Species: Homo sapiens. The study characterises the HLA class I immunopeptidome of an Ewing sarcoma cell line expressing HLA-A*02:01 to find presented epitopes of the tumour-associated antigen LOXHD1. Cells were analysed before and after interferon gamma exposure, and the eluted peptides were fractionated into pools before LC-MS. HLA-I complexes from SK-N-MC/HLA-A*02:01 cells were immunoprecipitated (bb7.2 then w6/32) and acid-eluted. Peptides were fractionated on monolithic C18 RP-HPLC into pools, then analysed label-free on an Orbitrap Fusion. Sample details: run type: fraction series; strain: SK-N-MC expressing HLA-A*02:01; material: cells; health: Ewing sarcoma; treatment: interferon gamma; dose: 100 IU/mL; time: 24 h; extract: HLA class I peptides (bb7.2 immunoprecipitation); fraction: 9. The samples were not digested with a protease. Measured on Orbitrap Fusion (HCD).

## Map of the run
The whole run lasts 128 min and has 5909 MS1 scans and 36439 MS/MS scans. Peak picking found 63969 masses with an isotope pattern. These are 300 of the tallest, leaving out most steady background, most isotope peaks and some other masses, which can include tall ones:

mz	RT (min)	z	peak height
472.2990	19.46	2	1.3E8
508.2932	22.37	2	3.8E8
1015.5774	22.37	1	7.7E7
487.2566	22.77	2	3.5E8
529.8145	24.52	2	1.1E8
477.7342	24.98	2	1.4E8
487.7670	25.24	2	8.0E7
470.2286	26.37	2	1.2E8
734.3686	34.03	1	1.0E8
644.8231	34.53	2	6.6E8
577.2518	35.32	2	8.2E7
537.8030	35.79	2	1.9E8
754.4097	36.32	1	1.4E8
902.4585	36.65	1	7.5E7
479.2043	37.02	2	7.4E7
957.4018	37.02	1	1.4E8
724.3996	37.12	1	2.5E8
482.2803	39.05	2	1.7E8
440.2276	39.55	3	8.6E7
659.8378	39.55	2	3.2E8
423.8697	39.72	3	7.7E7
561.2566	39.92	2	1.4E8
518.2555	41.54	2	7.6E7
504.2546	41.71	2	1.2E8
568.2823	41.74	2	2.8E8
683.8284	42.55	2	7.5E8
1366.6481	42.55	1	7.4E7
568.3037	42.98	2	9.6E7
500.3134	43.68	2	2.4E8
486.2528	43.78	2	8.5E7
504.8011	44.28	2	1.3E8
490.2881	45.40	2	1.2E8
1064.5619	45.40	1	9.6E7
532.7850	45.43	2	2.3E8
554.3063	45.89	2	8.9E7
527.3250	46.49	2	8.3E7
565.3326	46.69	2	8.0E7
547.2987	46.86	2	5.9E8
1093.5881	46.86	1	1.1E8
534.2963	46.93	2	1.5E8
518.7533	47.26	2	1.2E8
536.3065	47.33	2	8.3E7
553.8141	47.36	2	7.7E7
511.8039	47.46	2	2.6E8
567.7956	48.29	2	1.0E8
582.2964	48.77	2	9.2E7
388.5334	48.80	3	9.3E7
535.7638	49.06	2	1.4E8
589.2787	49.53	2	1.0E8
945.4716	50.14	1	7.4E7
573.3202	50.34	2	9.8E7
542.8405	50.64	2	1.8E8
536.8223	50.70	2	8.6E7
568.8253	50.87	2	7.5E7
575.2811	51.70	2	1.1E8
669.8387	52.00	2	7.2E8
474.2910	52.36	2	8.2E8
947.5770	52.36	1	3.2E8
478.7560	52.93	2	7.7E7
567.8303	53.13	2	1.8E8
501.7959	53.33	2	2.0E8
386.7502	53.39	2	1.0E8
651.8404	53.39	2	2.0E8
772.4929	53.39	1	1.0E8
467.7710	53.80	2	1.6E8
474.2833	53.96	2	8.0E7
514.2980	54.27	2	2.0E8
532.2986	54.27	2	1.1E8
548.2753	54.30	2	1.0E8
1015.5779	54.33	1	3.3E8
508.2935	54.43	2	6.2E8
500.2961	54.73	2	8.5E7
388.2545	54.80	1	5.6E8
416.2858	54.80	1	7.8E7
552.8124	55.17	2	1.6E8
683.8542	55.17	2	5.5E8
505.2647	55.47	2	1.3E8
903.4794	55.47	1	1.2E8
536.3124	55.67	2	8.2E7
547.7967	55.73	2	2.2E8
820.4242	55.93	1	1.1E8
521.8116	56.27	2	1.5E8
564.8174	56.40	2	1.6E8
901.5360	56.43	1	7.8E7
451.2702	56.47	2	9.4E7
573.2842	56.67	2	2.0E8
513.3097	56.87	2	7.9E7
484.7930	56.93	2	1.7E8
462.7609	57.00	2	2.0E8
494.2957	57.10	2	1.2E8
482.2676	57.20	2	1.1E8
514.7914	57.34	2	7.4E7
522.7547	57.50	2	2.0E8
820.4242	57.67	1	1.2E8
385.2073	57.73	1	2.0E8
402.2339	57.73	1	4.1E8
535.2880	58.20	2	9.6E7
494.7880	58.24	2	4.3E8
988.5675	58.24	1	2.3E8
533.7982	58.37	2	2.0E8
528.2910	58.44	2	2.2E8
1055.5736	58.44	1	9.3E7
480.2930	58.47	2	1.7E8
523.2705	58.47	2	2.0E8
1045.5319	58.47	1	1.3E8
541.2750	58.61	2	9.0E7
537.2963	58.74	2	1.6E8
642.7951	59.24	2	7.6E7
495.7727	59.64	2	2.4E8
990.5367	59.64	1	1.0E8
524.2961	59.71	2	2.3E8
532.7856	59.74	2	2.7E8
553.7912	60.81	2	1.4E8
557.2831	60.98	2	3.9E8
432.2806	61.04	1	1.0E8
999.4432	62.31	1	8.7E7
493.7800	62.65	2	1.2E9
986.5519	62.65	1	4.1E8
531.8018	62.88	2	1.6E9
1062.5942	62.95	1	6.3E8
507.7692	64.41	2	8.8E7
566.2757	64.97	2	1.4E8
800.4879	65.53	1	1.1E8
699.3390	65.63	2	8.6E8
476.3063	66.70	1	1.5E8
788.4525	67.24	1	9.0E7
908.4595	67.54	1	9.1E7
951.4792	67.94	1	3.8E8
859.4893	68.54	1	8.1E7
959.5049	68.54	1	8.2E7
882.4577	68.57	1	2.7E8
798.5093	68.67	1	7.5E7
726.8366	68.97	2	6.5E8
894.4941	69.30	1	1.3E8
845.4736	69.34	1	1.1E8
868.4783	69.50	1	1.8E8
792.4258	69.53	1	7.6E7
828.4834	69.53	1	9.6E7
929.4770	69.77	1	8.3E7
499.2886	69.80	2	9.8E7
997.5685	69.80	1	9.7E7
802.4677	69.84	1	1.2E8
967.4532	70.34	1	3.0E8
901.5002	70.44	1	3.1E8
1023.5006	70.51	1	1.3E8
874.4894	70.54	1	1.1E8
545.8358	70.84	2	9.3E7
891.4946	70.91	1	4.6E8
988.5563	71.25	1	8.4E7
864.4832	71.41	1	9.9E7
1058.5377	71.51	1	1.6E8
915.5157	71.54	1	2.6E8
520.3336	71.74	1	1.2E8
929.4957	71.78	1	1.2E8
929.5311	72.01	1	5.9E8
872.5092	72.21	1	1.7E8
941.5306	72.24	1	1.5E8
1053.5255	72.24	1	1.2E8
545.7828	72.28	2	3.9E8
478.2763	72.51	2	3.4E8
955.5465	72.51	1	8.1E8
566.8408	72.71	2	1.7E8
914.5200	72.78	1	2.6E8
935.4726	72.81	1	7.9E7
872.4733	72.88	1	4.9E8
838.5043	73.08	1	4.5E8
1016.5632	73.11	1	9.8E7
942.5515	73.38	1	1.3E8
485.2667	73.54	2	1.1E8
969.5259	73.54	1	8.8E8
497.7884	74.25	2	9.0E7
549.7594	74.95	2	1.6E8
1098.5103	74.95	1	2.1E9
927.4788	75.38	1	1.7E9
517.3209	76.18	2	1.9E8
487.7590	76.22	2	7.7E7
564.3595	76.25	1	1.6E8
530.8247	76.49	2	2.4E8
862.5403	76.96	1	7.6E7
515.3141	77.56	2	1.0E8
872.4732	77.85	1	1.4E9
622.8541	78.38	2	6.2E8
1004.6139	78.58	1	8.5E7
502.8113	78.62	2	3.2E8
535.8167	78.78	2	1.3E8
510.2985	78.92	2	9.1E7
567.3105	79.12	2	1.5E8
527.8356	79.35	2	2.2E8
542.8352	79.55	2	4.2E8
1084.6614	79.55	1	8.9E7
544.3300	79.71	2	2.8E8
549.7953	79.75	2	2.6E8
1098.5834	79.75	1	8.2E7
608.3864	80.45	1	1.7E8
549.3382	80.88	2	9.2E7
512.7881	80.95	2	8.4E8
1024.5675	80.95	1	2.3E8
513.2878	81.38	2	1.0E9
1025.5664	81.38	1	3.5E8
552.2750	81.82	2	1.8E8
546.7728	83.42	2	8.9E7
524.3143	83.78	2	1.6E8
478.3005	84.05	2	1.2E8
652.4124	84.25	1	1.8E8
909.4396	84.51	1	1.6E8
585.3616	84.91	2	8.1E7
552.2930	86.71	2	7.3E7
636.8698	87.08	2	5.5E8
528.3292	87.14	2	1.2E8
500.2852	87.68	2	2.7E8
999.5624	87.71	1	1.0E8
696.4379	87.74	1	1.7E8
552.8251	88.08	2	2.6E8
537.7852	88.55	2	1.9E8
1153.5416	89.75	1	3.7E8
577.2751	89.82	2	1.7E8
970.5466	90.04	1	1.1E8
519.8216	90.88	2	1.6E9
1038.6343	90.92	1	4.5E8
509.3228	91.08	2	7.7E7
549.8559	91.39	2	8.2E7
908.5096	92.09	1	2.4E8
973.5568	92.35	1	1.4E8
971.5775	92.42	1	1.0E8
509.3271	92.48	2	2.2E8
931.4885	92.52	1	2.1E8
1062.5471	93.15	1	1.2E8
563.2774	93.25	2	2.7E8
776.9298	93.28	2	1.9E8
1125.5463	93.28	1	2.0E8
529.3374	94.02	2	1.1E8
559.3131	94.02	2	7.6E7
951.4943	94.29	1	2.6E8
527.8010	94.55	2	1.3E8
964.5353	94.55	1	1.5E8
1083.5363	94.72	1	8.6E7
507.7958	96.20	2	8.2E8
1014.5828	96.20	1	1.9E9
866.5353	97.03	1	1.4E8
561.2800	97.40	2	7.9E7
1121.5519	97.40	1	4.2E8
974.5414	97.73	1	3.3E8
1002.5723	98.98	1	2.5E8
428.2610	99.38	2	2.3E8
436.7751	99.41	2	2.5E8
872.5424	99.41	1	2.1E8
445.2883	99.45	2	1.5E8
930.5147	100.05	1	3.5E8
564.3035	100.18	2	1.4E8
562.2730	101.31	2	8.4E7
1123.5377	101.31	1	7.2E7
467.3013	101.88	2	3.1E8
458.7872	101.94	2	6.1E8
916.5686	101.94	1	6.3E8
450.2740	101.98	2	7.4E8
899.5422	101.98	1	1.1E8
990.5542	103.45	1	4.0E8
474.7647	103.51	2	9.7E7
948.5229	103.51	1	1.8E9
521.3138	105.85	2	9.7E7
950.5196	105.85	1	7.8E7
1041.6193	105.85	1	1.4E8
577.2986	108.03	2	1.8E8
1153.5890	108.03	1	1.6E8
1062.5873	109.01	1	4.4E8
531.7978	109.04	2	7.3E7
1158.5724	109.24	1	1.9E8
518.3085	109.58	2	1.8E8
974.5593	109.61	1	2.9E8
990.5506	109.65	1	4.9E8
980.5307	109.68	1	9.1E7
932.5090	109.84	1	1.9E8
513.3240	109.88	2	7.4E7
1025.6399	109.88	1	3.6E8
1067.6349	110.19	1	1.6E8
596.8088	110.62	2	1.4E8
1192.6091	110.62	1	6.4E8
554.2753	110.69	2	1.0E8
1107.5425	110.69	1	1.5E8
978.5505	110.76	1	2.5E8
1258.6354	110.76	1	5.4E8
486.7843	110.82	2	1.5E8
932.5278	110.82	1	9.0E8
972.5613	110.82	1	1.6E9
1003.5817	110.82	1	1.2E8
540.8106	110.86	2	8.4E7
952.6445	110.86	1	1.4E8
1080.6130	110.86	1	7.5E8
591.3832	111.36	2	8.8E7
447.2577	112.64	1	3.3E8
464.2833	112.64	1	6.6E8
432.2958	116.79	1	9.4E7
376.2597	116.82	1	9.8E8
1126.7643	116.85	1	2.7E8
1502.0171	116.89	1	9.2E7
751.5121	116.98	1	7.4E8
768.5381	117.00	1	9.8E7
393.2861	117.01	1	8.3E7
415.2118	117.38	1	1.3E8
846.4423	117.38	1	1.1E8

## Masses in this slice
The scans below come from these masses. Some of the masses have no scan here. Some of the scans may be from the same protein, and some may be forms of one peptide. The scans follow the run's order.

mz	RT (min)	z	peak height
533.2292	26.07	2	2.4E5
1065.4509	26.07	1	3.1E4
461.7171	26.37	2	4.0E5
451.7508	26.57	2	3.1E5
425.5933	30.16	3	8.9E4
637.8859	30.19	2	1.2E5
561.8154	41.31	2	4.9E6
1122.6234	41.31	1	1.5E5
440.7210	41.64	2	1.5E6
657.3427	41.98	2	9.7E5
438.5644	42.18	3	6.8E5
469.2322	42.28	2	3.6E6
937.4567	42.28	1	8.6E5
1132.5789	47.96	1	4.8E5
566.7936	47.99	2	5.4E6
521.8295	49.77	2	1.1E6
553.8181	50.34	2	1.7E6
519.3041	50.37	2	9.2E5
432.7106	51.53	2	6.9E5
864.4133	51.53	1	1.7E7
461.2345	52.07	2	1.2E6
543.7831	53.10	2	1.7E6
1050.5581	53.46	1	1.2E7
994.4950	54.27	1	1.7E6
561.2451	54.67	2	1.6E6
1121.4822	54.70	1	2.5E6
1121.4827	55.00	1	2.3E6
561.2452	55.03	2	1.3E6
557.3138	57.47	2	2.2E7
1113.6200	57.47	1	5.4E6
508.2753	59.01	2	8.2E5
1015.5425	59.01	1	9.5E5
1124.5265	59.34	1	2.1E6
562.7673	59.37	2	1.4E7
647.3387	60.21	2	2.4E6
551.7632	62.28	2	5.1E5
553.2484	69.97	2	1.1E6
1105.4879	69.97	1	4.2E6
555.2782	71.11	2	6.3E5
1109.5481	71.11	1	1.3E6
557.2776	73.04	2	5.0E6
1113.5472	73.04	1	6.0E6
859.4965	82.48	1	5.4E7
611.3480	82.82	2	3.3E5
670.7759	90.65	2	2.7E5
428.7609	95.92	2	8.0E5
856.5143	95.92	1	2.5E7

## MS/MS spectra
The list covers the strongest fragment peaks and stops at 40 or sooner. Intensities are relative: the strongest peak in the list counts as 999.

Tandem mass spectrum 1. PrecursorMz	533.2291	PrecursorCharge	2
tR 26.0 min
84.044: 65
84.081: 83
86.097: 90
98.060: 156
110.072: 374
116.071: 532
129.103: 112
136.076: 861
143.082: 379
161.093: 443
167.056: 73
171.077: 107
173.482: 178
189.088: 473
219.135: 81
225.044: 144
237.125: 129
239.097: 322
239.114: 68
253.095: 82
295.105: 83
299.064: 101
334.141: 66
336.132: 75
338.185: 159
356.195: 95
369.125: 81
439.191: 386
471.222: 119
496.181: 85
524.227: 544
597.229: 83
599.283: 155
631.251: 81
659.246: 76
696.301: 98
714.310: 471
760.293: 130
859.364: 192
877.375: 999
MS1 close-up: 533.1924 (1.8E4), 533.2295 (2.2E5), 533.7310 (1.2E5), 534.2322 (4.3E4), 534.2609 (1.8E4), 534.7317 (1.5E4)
Ion assignments:
219.135 y2
356.195 y3
471.222 y4
599.283 y5
714.310 y6
877.375 y7
439.191 y7++
189.088 b2
338.185 y3-H2O
696.301 y6-H2O
859.364 y7-H2O
171.077 b2-H2O
334.141 b3-H2O
161.093 a2
524.227 precursor-H2O++
239.114 internal-HT
253.095 internal-DH
496.181 internal-DQDH
84.044 imm Q-NH3
110.072 imm H
136.076 imm Y
Leading candidate: STYDQDHTV
Match confidence: 0.99

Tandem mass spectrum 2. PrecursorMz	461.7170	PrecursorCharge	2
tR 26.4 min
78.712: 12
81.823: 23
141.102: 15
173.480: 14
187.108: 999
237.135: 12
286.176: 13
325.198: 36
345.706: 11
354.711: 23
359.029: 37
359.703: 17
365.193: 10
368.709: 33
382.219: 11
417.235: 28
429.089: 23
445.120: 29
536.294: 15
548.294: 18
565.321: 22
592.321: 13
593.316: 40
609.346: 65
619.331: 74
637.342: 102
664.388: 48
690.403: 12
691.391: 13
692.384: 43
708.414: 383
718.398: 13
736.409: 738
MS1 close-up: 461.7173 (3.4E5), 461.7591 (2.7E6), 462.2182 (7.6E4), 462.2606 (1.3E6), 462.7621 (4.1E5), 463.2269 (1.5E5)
Ion assignments: no ion series assigned
Leading candidate: unassigned

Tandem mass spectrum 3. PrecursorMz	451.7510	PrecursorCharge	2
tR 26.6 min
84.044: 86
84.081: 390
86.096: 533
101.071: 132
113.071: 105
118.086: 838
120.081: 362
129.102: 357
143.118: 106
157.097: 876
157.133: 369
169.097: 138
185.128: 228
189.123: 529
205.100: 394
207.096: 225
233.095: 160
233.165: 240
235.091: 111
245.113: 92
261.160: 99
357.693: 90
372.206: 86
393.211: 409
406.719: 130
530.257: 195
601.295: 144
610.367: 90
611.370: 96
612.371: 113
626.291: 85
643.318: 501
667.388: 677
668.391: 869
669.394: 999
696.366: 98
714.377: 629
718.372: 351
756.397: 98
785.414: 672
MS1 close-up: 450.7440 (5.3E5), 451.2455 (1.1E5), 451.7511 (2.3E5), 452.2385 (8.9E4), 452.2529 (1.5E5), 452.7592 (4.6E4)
Ion assignments:
118.086 y1
189.123 y2
718.372 y7
185.128 b2
714.377 b7
357.693 b7++
785.414 b8
393.211 b8++
696.366 b7-H2O
157.133 a2
84.081 imm K-NH3
86.096 imm L/I
Leading candidate: ALKNDTAAV
Match confidence: 0.90

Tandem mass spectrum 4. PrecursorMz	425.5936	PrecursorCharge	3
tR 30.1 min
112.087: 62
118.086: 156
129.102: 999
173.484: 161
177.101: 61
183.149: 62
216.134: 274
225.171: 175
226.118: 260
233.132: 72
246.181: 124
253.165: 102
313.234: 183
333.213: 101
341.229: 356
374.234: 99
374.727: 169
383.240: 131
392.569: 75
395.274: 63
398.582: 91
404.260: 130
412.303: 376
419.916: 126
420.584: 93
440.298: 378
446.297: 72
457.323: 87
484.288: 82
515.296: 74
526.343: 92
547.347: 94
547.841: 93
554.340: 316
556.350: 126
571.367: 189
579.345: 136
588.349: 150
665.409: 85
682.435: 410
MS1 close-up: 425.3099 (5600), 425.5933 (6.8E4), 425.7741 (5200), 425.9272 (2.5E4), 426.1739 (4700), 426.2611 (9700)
Ion assignments:
118.086 y1
246.181 y2
333.213 y3
446.297 y4
341.229 b3
440.298 b4
554.340 b5
682.435 b6
515.296 b9++
579.345 b10++
253.165 b2-NH3
665.409 b6-NH3
313.234 a3
412.303 a4
526.343 a5
404.260 precursor-CH4SO+++
419.916 precursor-NH3+++
112.087 imm R-NH3
Leading candidate: RLAVNKM[Oxidation]ISKV
Match confidence: 0.99

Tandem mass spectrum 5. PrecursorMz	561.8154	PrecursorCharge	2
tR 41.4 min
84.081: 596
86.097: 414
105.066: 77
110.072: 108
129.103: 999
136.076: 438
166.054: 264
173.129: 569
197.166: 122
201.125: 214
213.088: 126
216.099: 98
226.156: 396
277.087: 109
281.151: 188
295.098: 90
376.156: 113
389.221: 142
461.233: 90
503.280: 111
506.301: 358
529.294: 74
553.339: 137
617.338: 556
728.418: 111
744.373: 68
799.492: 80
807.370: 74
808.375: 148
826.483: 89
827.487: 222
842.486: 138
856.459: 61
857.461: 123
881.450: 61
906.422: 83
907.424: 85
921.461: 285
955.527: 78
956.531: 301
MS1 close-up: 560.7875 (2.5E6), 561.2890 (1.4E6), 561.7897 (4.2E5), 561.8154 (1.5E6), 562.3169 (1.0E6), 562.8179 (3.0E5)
Ion assignments:
281.151 y2
506.301 y4
881.450 y7
617.338 b5
842.486 b7
503.280 b8++
553.339 b5-CH4SO
376.156 internal-LM[Oxidation]D
389.221 internal-PKY
84.081 imm K-NH3
86.097 imm L/I
136.076 imm Y
Leading candidate: KILM[Oxidation]DPKYV
Match confidence: 0.99

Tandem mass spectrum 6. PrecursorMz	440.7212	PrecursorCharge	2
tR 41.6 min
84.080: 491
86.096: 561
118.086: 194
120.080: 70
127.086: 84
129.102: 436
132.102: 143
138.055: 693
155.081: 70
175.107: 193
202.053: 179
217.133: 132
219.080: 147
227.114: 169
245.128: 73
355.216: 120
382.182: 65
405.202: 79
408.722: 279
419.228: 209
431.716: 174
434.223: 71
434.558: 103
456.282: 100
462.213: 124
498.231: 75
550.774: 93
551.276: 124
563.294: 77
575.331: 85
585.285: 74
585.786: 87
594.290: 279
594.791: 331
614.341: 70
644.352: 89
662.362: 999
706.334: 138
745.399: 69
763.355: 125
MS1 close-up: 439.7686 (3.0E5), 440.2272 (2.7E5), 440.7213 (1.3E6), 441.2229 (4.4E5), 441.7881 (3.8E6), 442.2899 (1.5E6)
Ion assignments:
118.086 y1
175.107 y2
419.228 y4
575.331 y5
662.362 y6
405.202 y7++
219.080 b2
462.213 b4
706.334 b6
763.355 b7
382.182 b7++
644.352 y6-H2O
745.399 y7-CH4SO
155.081 b2-CH4SO
408.722 precursor-CH4SO++
431.716 precursor-H2O++
120.080 imm F
Leading candidate: AM[Oxidation]SRPFGV
Match confidence: 0.99

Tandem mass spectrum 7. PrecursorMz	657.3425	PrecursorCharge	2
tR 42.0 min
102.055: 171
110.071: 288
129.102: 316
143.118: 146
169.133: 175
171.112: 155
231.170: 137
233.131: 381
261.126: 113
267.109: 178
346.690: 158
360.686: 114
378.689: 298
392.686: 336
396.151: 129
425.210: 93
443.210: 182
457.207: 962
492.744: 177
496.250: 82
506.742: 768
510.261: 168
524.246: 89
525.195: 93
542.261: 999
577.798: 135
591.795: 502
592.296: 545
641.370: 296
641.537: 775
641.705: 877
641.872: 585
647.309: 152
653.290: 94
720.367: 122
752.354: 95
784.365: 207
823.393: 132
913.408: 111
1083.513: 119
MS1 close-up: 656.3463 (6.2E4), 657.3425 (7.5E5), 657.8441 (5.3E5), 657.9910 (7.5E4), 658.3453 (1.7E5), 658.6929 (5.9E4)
Ion assignments:
231.170 y2
261.126 b2
647.309 b5
784.365 b6
392.686 b6++
913.408 b7
457.207 b7++
506.742 b8++
1083.513 b9
542.261 b9++
591.795 b10++
720.367 b6-CH4SO
233.131 a2
143.118 internal-VA-CO
171.112 internal-VA
267.109 internal-EH
396.151 internal-EEH
524.246 internal-KEEH
525.195 internal-EEHE
102.055 imm E
110.071 imm H
592.296 b10++ 13C
Leading candidate: M[Oxidation]LKEEHEVAVL
Match confidence: 0.99

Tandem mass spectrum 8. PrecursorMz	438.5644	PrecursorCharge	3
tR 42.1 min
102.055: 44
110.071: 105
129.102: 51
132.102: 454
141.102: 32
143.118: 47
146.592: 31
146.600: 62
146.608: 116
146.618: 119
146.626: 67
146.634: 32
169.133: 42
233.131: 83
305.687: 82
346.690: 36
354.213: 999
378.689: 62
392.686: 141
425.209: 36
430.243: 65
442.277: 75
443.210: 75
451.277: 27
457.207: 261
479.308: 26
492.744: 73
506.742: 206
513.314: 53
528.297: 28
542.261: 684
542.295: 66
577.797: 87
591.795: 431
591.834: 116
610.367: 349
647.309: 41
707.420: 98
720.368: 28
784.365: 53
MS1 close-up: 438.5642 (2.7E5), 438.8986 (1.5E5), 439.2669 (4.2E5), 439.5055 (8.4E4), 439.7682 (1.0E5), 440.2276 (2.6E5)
The same neutral mass as scan 7, in a different charge state and at about the same time. The peaks in common include that scan's b5, b6, b6++, b7++, b8++, b9++ and b10++.
Ion assignments:
132.102 y1
647.309 b5
784.365 b6
392.686 b6++
457.207 b7++
506.742 b8++
542.261 b9++
591.795 b10++
720.368 b6-CH4SO
233.131 a2
102.055 imm E
110.071 imm H
Leading candidate: M[Oxidation]LKEEHEVAVL
Match confidence: 0.99

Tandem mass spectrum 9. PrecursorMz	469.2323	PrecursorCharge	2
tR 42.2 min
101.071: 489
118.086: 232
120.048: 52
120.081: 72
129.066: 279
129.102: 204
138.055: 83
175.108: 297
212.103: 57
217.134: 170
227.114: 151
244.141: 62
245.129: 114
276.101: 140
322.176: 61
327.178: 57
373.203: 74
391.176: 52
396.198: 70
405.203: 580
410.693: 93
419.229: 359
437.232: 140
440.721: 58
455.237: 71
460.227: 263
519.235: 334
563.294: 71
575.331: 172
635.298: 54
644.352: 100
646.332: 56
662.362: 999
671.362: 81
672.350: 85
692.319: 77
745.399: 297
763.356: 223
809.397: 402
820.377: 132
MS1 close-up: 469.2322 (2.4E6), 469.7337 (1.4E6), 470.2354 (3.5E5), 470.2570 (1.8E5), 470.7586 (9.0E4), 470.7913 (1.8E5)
Against scan 6, the neutral mass is about 57.02 Da heavier. Shared peaks include that scan's y1, y2, y4, y5, y6 and y7++. Moved by the same mass, divided by the ion's charge: that scan's b2 to 276.101 (b3 here), b4 to 519.235 (b5 here), b6 to 763.356 (b7 here), b7 to 820.377 (b8 here), b7++ to 410.693 (b8++ here).
Ion assignments:
118.086 y1
175.108 y2
322.176 y3
419.229 y4
575.331 y5
662.362 y6
809.397 y7
405.203 y7++
440.721 y8++
129.066 b2
276.101 b3
519.235 b5
763.356 b7
820.377 b8
410.693 b8++
644.352 y6-H2O
745.399 y7-CH4SO
373.203 y7-CH4SO++
396.198 y7-H2O++
212.103 b3-CH4SO
455.237 b5-CH4SO
101.071 a2
437.232 precursor-CH4SO++
460.227 precursor-H2O++
217.134 internal-PF-CO
244.141 internal-SR
245.129 internal-PF
391.176 internal-M[Oxidation]SR
120.081 imm F
Leading candidate: GAM[Oxidation]SRPFGV
Match confidence: 0.99

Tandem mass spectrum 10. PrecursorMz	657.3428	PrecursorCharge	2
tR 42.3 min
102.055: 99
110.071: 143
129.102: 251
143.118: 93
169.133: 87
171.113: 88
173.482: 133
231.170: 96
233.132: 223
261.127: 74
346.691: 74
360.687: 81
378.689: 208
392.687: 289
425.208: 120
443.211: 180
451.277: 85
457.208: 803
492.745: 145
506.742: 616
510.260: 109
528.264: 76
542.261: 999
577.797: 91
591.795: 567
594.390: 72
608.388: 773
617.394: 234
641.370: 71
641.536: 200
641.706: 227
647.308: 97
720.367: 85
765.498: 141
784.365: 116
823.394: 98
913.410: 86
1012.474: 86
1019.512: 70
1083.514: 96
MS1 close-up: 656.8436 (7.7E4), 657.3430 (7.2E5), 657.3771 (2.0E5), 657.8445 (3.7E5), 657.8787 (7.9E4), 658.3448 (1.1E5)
Same neutral mass as scan 8, in a different charge state and at about the same time. Recurring here: scan 8's b5, b6, b6++, b7++, b8++, b9++ and b10++.
Ion assignments:
231.170 y2
261.127 b2
647.308 b5
784.365 b6
392.687 b6++
913.410 b7
457.208 b7++
1012.474 b8
506.742 b8++
1083.514 b9
542.261 b9++
591.795 b10++
720.367 b6-CH4SO
1019.512 b9-CH4SO
233.132 a2
143.118 internal-VA-CO
171.113 internal-VA
102.055 imm E
110.071 imm H
Leading candidate: M[Oxidation]LKEEHEVAVL
Match confidence: 0.99

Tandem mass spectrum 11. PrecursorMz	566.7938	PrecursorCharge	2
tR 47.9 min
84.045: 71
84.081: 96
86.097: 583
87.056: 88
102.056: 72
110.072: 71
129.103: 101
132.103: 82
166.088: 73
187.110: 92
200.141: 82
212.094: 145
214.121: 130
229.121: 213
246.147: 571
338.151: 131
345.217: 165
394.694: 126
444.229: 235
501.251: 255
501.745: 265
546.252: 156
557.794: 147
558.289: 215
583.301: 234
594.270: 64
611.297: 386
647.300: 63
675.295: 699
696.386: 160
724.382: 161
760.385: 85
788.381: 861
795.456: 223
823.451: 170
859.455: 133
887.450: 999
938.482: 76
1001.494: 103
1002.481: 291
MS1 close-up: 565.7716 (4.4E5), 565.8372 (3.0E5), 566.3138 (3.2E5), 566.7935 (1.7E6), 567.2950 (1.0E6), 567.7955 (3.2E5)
Ion assignments:
132.103 y1
246.147 y2
345.217 y3
546.252 b4
675.295 b5
338.151 b5++
788.381 b6
394.694 b6++
887.450 b7
444.229 b7++
1001.494 b8
501.251 b8++
229.121 y2-NH3
611.297 b5-CH4SO
724.382 b6-CH4SO
823.451 b7-CH4SO
647.300 a5
760.385 a6
859.455 a7
557.794 precursor-H2O++
558.289 precursor-NH3++
214.121 internal-VN
84.045 imm E-H2O
86.097 imm L/I
87.056 imm N
102.056 imm E
Leading candidate: RM[Oxidation]NQEIVNL
Match confidence: 0.99

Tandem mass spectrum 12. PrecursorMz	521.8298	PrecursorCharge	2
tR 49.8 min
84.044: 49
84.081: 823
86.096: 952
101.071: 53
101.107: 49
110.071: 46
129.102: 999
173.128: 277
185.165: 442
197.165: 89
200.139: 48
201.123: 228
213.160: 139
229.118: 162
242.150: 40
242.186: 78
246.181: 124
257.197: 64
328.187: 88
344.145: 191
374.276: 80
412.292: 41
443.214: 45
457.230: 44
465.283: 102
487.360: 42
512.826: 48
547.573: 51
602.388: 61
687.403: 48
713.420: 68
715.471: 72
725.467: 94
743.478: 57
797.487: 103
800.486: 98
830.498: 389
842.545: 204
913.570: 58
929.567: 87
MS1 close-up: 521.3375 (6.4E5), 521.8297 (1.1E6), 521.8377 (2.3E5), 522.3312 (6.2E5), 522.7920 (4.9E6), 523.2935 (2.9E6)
Ion assignments:
246.181 y2
374.276 y3
487.360 y4
602.388 y5
715.471 y6
830.498 y7
929.567 y8
465.283 y8++
213.160 b2
328.187 b3
185.165 a2
512.826 precursor-H2O++
201.123 internal-DI-CO
229.118 internal-DI
242.186 internal-IK
257.197 internal-KK
344.145 internal-DID
443.214 internal-VDID
457.230 internal-DIDI
84.081 imm K-NH3
86.096 imm L/I
101.107 imm K
Leading candidate: IVDIDIKKV
Match confidence: 0.99

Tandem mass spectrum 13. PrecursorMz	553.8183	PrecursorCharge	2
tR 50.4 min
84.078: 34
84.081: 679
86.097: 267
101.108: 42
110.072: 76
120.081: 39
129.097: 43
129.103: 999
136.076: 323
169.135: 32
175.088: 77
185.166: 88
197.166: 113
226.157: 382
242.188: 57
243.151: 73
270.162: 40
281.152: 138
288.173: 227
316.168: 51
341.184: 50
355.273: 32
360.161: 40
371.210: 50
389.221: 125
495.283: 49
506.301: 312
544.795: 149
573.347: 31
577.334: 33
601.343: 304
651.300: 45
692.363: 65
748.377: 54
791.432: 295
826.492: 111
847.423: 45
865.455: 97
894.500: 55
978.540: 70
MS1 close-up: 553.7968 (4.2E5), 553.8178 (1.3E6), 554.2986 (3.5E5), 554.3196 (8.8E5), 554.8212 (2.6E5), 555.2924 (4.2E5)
Against scan 5, the neutral mass is about 15.99 Da lighter. The peaks in common include scan 5's y2 and y4. Moved by the same mass, divided by the ion's charge: scan 5's b5 to 601.343, b7 to 826.492, b8++ to 495.283, y7 to 865.455.
Ion assignments:
281.152 y2
506.301 y4
865.455 y7
978.540 y8
242.188 b2
355.273 b3
601.343 b5
826.492 b7
495.283 b8++
341.184 b6-NH3++
101.108 a1
573.347 a5
360.161 internal-LMD
389.221 internal-PKY
84.081 imm K-NH3
86.097 imm L/I
136.076 imm Y
Leading candidate: KILMDPKYV
Match confidence: 0.99

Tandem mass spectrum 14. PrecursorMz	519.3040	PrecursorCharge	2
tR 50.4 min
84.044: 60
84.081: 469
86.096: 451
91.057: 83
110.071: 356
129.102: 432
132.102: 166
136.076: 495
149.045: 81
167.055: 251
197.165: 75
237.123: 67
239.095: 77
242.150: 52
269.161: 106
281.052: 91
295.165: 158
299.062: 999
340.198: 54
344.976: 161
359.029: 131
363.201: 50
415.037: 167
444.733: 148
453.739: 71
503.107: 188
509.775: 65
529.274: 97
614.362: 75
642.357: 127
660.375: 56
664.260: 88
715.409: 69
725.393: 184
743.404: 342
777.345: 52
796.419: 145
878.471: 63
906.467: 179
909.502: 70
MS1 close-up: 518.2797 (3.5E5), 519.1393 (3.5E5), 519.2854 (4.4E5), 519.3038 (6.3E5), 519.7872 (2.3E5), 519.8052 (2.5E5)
Ion assignments:
132.102 y1
269.161 y2
340.198 y3
796.419 y7
909.502 y8
84.044 imm E-H2O
84.081 imm K-NH3
86.096 imm L/I
110.071 imm H
Leading candidate: KIVEIDAHI
Match confidence: 0.99

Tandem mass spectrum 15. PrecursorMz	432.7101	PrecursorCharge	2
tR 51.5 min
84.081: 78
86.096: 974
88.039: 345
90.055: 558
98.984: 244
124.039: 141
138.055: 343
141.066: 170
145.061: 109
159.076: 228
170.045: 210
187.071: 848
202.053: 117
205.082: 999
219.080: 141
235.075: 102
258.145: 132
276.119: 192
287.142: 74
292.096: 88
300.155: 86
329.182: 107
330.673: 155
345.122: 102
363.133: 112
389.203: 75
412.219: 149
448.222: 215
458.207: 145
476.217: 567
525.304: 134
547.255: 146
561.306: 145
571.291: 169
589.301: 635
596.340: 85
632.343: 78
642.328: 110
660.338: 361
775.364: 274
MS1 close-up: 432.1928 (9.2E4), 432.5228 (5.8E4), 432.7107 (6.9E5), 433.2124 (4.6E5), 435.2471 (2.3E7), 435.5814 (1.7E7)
Ion assignments:
90.055 y1
205.082 y2
276.119 y3
389.203 y4
219.080 b2
363.133 b4
476.217 b5
589.301 b6
660.338 b7
775.364 b8
187.071 y2-H2O
345.122 b4-H2O
412.219 b5-CH4SO
458.207 b5-H2O
525.304 b6-CH4SO
571.291 b6-H2O
596.340 b7-CH4SO
642.328 b7-H2O
448.222 a5
561.306 a6
632.343 a7
145.061 internal-SG
235.075 internal-M[Oxidation]S
258.145 internal-SGL
292.096 internal-M[Oxidation]SG
300.155 internal-IAD
86.096 imm L/I
88.039 imm D
Leading candidate: AM[Oxidation]SGLIADA
Match confidence: 0.99

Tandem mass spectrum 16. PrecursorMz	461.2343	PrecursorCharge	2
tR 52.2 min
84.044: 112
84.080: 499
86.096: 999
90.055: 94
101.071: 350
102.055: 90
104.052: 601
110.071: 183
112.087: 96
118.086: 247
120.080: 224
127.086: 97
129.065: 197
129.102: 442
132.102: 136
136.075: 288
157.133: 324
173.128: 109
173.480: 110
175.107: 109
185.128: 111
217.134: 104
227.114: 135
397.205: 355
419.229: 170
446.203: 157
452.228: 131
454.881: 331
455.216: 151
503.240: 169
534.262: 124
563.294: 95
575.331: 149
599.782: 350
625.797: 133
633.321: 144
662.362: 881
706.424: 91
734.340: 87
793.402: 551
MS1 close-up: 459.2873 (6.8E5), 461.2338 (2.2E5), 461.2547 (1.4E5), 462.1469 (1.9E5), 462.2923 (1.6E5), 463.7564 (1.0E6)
Relative to scan 9, the neutral mass is about 16.00 Da lighter. The peaks in common include that scan's b2, y1, y2, y4, y5 and y6. Shifted by that mass, divided by the ion's charge: scan 9's b5 to 503.240, y7 to 793.402, y7++ to 397.205.
Ion assignments:
118.086 y1
175.107 y2
419.229 y4
575.331 y5
662.362 y6
793.402 y7
397.205 y7++
129.065 b2
503.240 b5
101.071 a2
452.228 precursor-H2O++
104.052 imm M
112.087 imm R-NH3
120.080 imm F
Leading candidate: GAMSRPFGV
Match confidence: 0.99

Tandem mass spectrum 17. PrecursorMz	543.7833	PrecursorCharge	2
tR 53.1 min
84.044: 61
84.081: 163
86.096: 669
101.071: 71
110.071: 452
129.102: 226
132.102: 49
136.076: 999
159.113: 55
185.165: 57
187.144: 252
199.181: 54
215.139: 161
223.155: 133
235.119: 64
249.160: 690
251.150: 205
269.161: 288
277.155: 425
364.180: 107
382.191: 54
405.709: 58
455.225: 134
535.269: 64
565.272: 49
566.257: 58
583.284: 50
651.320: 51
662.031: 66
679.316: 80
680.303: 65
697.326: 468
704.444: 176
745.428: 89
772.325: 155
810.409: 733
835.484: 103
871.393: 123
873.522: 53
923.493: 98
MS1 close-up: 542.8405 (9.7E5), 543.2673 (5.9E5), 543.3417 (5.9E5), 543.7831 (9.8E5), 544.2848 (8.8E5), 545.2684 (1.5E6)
Ion assignments:
132.102 y1
269.161 y2
455.225 y4
583.284 y5
697.326 y6
810.409 y7
405.709 y7++
923.493 y8
277.155 b2
251.150 y2-H2O
565.272 y5-H2O
566.257 y5-NH3
679.316 y6-H2O
680.303 y6-NH3
249.160 a2
535.269 precursor-NH3++
84.044 imm E-H2O
86.096 imm L/I
101.071 imm Q
110.071 imm H
136.076 imm Y
Leading candidate: YLINQGEHL
Match confidence: 0.99

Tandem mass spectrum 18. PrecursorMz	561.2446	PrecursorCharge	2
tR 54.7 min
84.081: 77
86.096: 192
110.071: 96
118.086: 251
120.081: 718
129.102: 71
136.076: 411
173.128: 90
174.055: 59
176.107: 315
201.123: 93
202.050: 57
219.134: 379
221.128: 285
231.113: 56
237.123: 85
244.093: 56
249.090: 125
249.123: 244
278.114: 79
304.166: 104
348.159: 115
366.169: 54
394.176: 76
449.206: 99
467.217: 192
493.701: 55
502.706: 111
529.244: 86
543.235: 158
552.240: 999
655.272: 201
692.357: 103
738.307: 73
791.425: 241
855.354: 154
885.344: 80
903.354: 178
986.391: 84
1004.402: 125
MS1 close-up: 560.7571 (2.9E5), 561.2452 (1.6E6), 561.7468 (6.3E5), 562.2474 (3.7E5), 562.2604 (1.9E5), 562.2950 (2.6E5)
Ion assignments:
118.086 y1
219.134 y2
366.169 y3
467.217 y4
249.123 b2
655.272 b5
903.354 b7
1004.402 b8
201.123 y2-H2O
348.159 y3-H2O
449.206 y4-H2O
855.354 y7-H2O
231.113 b2-H2O
394.176 b3-H2O
738.307 b6-H2O
885.344 b7-H2O
986.391 b8-H2O
221.128 a2
529.244 precursor-CH4SO++
552.240 precursor-H2O++
244.093 internal-NE
249.090 internal-TM[Oxidation]
278.114 internal-YN
120.081 imm F
136.076 imm Y
Leading candidate: FTYNETM[Oxidation]TV
Match confidence: 0.99

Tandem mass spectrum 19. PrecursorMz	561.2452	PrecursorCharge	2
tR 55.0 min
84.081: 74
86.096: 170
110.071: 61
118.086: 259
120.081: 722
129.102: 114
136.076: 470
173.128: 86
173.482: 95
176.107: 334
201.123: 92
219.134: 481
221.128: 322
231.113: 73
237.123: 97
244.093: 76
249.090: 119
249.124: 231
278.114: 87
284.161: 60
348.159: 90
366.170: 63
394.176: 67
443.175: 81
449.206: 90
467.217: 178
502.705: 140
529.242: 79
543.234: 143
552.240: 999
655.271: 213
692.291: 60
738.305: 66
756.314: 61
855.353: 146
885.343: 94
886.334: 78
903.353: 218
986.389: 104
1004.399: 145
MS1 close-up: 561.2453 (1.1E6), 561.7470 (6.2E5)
The same precursor as scan 18 and at about the same time. Recurring here: that scan's b2, b5, b7, b8, y1, y2, y3 and y4.
Ion assignments:
118.086 y1
219.134 y2
366.170 y3
467.217 y4
249.124 b2
655.271 b5
756.314 b6
903.353 b7
1004.399 b8
201.123 y2-H2O
348.159 y3-H2O
449.206 y4-H2O
692.291 y6-H2O
855.353 y7-H2O
231.113 b2-H2O
394.176 b3-H2O
738.305 b6-H2O
885.343 b7-H2O
886.334 b7-NH3
986.389 b8-H2O
221.128 a2
529.242 precursor-CH4SO++
552.240 precursor-H2O++
244.093 internal-NE
249.090 internal-TM[Oxidation]
278.114 internal-YN
120.081 imm F
136.076 imm Y
Leading candidate: FTYNETM[Oxidation]TV
Match confidence: 0.99

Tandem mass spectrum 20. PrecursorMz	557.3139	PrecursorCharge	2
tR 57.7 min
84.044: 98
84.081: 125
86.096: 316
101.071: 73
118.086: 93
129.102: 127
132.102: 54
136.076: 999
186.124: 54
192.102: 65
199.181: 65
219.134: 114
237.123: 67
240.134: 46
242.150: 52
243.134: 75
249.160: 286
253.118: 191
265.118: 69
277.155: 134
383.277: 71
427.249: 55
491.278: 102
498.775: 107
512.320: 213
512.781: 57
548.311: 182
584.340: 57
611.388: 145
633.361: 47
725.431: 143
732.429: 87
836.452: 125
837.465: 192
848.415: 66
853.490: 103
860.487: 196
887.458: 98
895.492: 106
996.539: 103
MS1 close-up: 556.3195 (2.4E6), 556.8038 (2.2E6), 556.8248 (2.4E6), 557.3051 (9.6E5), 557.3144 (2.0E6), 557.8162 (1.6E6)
Ion assignments:
118.086 y1
219.134 y2
837.465 y7
277.155 b2
633.361 b5
732.429 b6
895.492 b7
996.539 b8
498.775 b8++
249.160 a2
548.311 precursor-H2O++
237.123 internal-YT-CO
243.134 internal-IE
265.118 internal-YT
84.044 imm E-H2O
84.081 imm K-NH3
86.096 imm L/I
136.076 imm Y
Leading candidate: YIEKVVYTV
Match confidence: 0.99

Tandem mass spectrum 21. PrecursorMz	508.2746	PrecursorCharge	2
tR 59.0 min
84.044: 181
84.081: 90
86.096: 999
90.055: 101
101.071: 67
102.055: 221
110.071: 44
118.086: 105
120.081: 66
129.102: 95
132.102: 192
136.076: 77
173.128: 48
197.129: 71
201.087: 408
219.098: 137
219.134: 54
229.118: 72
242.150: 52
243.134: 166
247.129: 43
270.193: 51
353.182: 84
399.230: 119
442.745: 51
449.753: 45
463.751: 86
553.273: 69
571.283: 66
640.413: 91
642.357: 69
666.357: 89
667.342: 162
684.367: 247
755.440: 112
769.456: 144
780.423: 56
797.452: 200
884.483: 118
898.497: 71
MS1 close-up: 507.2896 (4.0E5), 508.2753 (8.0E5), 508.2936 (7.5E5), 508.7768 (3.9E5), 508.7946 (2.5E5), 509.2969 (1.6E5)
Ion assignments:
90.055 y1
219.098 y2
242.150 b2
571.283 b5
684.367 b6
797.452 b7
201.087 y2-H2O
353.182 b3-NH3
553.273 b5-H2O
666.357 b6-H2O
667.342 b6-NH3
780.423 b7-NH3
101.071 a1
769.456 a7
243.134 internal-IE
84.044 imm E-H2O
86.096 imm L/I
102.055 imm E
Leading candidate: QLQSNIIEA
Match confidence: 0.98

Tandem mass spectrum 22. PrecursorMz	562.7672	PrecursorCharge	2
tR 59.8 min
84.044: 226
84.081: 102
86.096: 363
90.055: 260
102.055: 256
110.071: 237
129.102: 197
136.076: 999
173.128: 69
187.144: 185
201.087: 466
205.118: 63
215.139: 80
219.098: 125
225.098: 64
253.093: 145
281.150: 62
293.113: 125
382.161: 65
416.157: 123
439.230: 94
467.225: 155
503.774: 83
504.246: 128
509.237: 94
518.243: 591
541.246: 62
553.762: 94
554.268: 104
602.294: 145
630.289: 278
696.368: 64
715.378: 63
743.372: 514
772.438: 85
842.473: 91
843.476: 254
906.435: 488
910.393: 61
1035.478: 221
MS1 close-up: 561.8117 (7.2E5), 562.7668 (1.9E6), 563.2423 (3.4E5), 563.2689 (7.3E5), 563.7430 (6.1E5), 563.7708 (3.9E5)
Ion assignments:
90.055 y1
219.098 y2
382.161 y3
910.393 y7
215.139 b2
467.225 b4
630.289 b5
743.372 b6
906.435 b7
1035.478 b8
518.243 b8++
201.087 y2-H2O
509.237 b8-H2O++
187.144 a2
439.230 a4
602.294 a5
715.378 a6
553.762 precursor-H2O++
225.098 internal-DH-CO
253.093 internal-DH
293.113 internal-YE
416.157 internal-DHY
84.044 imm E-H2O
86.096 imm L/I
102.055 imm E
110.071 imm H
136.076 imm Y
554.268 precursor-H2O++ 13C
Leading candidate: TLDHYLYEA
Match confidence: 0.99

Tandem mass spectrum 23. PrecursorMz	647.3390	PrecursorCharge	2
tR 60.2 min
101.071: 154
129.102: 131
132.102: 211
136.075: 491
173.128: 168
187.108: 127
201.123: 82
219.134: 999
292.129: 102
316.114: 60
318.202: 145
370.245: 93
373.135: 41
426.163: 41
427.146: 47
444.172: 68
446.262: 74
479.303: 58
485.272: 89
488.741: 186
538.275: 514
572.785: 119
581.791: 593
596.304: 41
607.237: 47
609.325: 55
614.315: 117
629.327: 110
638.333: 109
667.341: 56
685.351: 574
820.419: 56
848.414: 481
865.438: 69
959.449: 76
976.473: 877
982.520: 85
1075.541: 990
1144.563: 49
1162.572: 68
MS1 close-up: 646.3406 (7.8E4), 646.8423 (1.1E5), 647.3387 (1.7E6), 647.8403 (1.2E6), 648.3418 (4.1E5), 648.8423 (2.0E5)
Ion assignments:
132.102 y1
219.134 y2
318.202 y3
446.262 y4
609.325 y5
370.245 b3
485.272 b4
614.315 b5
685.351 b6
848.414 b7
976.473 b8
488.741 b8++
1075.541 b9
538.275 b9++
1162.572 b10
581.791 b10++
201.123 y2-H2O
596.304 b5-H2O
667.341 b6-H2O
959.449 b8-NH3
1144.563 b10-H2O
572.785 b10-H2O++
820.419 a7
638.333 precursor-H2O++
187.108 internal-VS
292.129 internal-YQ
316.114 internal-DEA
373.135 internal-QDE
444.172 internal-QDEA
101.071 imm Q
136.075 imm Y
Leading candidate: KLQDEAYQVSL
Match confidence: 0.99

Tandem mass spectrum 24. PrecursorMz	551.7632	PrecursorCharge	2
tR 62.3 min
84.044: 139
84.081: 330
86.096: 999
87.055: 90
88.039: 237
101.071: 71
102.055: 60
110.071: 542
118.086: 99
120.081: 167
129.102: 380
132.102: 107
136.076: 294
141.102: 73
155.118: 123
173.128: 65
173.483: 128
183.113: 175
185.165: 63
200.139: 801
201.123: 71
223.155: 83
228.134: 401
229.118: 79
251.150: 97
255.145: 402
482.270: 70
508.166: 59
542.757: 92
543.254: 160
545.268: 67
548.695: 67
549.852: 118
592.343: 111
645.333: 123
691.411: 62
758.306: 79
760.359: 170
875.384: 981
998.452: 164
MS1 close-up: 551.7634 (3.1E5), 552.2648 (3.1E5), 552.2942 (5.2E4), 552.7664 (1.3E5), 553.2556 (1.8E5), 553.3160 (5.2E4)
Ion assignments:
118.086 y1
255.145 y2
482.270 y4
645.333 y5
760.359 y6
875.384 y7
228.134 b2
87.055 a1
200.139 a2
542.757 precursor-H2O++
543.254 precursor-NH3++
201.123 internal-LD-CO
223.155 internal-IH-CO
229.118 internal-LD
251.150 internal-IH
508.166 internal-DDYN
86.096 imm L/I
88.039 imm D
110.071 imm H
136.076 imm Y
Leading candidate: NLDDYNIHV
Match confidence: 0.99

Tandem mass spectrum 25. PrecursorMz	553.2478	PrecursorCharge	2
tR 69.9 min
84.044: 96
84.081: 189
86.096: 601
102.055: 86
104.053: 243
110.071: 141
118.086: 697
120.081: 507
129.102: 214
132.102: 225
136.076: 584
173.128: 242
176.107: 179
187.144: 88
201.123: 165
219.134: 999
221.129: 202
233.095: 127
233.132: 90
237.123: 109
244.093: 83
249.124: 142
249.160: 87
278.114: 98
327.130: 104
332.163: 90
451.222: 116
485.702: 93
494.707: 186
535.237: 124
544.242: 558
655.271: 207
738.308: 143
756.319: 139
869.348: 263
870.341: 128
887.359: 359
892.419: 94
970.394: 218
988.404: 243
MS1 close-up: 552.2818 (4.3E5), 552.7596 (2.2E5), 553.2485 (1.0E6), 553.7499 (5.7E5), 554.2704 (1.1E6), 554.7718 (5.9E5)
Relative to scan 18, the neutral mass is about 15.99 Da lighter. Recurring here: scan 18's b2, b5, y1 and y2. Moved by the same mass: scan 18's b7 to 887.359, b8 to 988.404, y4 to 451.222.
Ion assignments:
118.086 y1
219.134 y2
451.222 y4
249.124 b2
655.271 b5
756.319 b6
887.359 b7
988.404 b8
201.123 y2-H2O
332.163 y3-H2O
738.308 b6-H2O
869.348 b7-H2O
870.341 b7-NH3
970.394 b8-H2O
221.129 a2
544.242 precursor-H2O++
233.095 internal-TM
244.093 internal-NE
278.114 internal-YN
84.044 imm E-H2O
102.055 imm E
104.053 imm M
120.081 imm F
136.076 imm Y
Leading candidate: FTYNETMTV
Match confidence: 0.99

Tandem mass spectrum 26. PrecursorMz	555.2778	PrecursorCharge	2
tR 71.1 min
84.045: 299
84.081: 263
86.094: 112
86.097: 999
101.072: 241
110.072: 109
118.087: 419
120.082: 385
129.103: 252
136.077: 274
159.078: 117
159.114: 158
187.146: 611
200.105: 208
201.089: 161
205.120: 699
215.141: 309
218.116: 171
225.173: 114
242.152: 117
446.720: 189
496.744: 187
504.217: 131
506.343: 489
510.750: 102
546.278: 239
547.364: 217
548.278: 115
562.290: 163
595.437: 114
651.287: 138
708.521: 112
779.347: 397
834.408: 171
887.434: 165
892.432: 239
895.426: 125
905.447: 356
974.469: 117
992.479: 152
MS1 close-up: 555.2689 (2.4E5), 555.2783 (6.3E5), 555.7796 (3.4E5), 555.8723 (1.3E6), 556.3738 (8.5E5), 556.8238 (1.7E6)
Ion assignments:
118.087 y1
205.120 y2
562.290 y7
895.426 y10
215.141 b2
548.278 b5
834.408 b9
905.447 b10
992.479 b11
887.434 b10-H2O
974.469 b11-H2O
187.146 a2
546.278 precursor-H2O++
159.078 internal-SA
200.105 internal-AGA
84.045 imm E-H2O
86.097 imm L/I
120.082 imm F
Leading candidate: TLFGESAGAASV
Match confidence: 0.90

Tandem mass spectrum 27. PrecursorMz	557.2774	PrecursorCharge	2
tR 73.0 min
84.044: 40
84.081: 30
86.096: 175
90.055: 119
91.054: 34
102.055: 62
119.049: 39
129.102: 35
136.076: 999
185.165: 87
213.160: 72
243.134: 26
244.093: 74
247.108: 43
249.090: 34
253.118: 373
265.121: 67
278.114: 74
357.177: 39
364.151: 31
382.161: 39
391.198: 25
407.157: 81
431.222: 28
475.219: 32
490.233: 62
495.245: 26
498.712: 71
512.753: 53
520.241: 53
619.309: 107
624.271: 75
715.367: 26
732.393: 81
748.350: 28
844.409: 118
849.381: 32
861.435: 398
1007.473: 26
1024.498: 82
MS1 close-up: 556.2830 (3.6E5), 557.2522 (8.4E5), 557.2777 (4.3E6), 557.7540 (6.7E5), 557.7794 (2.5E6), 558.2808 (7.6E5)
Ion assignments:
90.055 y1
253.118 y2
382.161 y3
495.245 y4
213.160 b2
619.309 b5
732.393 b6
861.435 b7
1024.498 b8
364.151 y3-H2O
715.367 b6-NH3
844.409 b7-NH3
1007.473 b8-NH3
185.165 a2
243.134 internal-EI
244.093 internal-NE
278.114 internal-YN
357.177 internal-NEI
391.198 internal-LYN
407.157 internal-YNE
520.241 internal-LYNE
84.044 imm E-H2O
86.096 imm L/I
102.055 imm E
136.076 imm Y
Leading candidate: VLYNEIEYA
Match confidence: 0.99

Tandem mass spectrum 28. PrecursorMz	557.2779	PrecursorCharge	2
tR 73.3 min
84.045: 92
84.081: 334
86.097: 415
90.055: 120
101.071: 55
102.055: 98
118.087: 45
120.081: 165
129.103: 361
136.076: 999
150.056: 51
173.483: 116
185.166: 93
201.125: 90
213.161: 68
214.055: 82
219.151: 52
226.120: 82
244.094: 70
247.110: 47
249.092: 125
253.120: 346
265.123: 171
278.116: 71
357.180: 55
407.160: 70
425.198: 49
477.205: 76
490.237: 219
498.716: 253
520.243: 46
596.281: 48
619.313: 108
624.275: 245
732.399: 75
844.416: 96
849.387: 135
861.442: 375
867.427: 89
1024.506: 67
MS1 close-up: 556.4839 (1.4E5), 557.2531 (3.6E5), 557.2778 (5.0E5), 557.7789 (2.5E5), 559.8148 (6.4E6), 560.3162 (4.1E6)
Same precursor as scan 27 and at about the same time. The peaks in common include scan 27's b2, b5, b6, b7, b8, y1 and y2.
Ion assignments:
90.055 y1
253.120 y2
213.161 b2
619.313 b5
732.399 b6
861.442 b7
1024.506 b8
844.416 b7-NH3
185.166 a2
244.094 internal-NE
278.116 internal-YN
357.180 internal-NEI
407.160 internal-YNE
520.243 internal-LYNE
84.045 imm E-H2O
86.097 imm L/I
102.055 imm E
136.076 imm Y
Leading candidate: VLYNEIEYA
Match confidence: 0.98

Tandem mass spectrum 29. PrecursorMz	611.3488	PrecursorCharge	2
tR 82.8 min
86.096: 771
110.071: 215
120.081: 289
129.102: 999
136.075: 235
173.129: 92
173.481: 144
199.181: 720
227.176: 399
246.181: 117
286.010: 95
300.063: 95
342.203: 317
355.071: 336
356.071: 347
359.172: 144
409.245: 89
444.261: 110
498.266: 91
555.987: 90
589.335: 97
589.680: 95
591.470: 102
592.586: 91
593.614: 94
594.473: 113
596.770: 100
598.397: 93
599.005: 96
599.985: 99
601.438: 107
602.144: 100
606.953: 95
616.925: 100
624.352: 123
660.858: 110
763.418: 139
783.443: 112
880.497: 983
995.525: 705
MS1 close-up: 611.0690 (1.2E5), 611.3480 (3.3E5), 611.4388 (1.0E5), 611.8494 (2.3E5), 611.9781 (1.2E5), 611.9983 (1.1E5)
Ion assignments:
246.181 y2
409.245 y3
783.443 y7
880.497 y8
995.525 y9
498.266 y9++
227.176 b2
342.203 b3
199.181 a2
359.172 internal-PGFG
86.096 imm L/I
120.081 imm F
136.075 imm Y
Leading candidate: LIDPGFGIYKV
Match confidence: 0.99

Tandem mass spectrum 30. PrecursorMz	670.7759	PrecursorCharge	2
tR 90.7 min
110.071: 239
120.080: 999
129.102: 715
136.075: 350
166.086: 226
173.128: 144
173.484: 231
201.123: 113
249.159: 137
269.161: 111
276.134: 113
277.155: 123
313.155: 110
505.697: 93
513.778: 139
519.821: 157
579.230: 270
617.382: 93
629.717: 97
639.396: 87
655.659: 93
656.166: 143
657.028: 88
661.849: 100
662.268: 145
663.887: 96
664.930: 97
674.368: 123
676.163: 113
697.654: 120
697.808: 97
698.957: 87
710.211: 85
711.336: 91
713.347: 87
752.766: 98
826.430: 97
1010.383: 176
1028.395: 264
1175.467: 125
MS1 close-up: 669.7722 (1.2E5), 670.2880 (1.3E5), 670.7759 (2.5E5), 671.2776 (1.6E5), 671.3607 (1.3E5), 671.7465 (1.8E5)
Ion assignments:
166.086 y1
313.155 y2
276.134 b2
1028.395 b9
1175.467 b10
1010.383 b9-H2O
662.268 precursor-NH3++
120.080 imm F
136.075 imm Y
Leading candidate: FQYDDSGNTFF
Match confidence: 0.90

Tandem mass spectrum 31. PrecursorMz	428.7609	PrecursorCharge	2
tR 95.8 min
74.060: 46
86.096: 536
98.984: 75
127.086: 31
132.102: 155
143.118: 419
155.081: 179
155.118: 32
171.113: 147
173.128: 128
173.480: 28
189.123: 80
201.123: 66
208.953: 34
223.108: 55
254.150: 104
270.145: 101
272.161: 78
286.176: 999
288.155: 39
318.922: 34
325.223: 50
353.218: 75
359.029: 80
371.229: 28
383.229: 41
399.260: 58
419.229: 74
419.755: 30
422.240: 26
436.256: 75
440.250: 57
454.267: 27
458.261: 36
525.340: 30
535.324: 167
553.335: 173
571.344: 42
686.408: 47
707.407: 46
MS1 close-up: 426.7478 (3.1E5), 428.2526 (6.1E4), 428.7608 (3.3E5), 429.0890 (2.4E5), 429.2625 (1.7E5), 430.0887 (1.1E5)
Ion assignments:
132.102 y1
189.123 y2
286.176 y3
399.260 y4
686.408 y7
171.113 b2
272.161 b3
371.229 b4
458.261 b5
571.344 b6
254.150 b3-H2O
353.218 b4-H2O
440.250 b5-H2O
553.335 b6-H2O
707.407 b8-H2O
143.118 a2
419.755 precursor-H2O++
127.086 internal-PG-CO
155.081 internal-PG
173.128 internal-TV-CO
201.123 internal-TV
270.145 internal-TVS-H2O
288.155 internal-TVS
74.060 imm T
86.096 imm L/I
Leading candidate: GLTVSIPGL
Match confidence: 0.99

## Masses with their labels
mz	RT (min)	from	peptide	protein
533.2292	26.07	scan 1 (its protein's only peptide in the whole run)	STYDQDHTV	ABI3BP (rests on one peptide)
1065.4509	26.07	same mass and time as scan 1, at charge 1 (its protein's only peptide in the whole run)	STYDQDHTV	ABI3BP (rests on one peptide)
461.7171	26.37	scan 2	unassigned	-
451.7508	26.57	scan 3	ALKNDTAAV	SPEN
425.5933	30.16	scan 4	RLAVNKM[Oxidation]ISKV	COPG1
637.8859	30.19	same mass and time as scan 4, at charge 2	RLAVNKM[Oxidation]ISKV	COPG1
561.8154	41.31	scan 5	KILM[Oxidation]DPKYV	SPEN
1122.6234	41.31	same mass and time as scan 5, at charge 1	KILM[Oxidation]DPKYV	SPEN
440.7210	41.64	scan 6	AM[Oxidation]SRPFGV	PSMA5
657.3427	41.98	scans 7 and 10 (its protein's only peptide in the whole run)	M[Oxidation]LKEEHEVAVL	IFITM3 (rests on one peptide)
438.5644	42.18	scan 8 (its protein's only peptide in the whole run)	M[Oxidation]LKEEHEVAVL	IFITM3 (rests on one peptide)
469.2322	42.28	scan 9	GAM[Oxidation]SRPFGV	PSMA5
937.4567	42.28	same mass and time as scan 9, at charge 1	GAM[Oxidation]SRPFGV	PSMA5
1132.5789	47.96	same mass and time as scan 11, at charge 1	RM[Oxidation]NQEIVNL	CENPE
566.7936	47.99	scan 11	RM[Oxidation]NQEIVNL	CENPE
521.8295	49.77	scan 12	IVDIDIKKV	SPEN
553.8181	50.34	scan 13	KILMDPKYV	SPEN
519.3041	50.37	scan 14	KIVEIDAHI	PSMA5
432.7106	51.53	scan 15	AM[Oxidation]SGLIADA	PSMA5
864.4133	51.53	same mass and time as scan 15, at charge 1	AM[Oxidation]SGLIADA	PSMA5
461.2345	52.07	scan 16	GAMSRPFGV	PSMA5
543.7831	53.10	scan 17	YLINQGEHL	COPG1
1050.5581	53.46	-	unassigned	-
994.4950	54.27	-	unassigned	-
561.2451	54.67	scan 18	FTYNETM[Oxidation]TV	PSMA5
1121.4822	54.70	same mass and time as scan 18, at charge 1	FTYNETM[Oxidation]TV	PSMA5
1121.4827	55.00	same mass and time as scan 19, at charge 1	FTYNETM[Oxidation]TV	PSMA5
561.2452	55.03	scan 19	FTYNETM[Oxidation]TV	PSMA5
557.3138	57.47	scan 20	YIEKVVYTV	LAMB1
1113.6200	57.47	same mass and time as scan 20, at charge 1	YIEKVVYTV	LAMB1
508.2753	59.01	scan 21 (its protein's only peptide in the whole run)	QLQSNIIEA	EIF2B2 (rests on one peptide)
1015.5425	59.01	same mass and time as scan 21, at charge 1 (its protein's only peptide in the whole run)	QLQSNIIEA	EIF2B2 (rests on one peptide)
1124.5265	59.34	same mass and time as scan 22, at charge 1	TLDHYLYEA	LAMB1
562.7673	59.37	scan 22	TLDHYLYEA	LAMB1
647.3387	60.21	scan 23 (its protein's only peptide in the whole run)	KLQDEAYQVSL	DTNA (rests on one peptide)
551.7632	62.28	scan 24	NLDDYNIHV	MYO9A
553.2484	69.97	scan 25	FTYNETMTV	PSMA5
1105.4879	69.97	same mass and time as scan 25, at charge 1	FTYNETMTV	PSMA5
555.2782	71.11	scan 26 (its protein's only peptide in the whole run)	TLFGESAGAASV	BCHE (or a close relative) (rests on one peptide)
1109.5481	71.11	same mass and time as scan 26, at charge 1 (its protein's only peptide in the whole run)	TLFGESAGAASV	BCHE (or a close relative) (rests on one peptide)
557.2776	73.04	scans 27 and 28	VLYNEIEYA	SPEN
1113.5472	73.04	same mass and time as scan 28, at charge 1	VLYNEIEYA	SPEN
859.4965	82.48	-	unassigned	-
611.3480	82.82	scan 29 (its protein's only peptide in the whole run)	LIDPGFGIYKV	UHRF2 (rests on one peptide)
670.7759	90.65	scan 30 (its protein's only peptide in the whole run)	FQYDDSGNTFF	SEC63 (rests on one peptide)
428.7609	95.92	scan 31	GLTVSIPGL	COPG1
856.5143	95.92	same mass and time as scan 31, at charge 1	GLTVSIPGL	COPG1

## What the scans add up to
- Scans 3, 5, 12, 13, 27 and 28: 4 peptides of Msx2-interacting protein (SPEN, Q96T58). These scans cover residues 464-472, 557-565, 2536-2544 and 3514-3522 of its 3664 residues.
- Scans 4, 17 and 31: 3 peptides of Coatomer subunit gamma-1 (COPG1, Q9Y678). These scans cover residues 53-61, 208-218 and 550-558 of its 874 residues.
- Scans 6, 9, 14, 15, 16, 18, 19 and 25: 5 peptides of Proteasome subunit alpha type-5 (PSMA5, P28066). These scans cover residues 66-74, 77-85, 101-109 and 131-139 of its 241 residues.
- Scans 20 and 22: 2 peptides of Laminin subunit beta-1 (LAMB1, P07942). These scans cover residues 551-559 and 1671-1679 of its 1786 residues.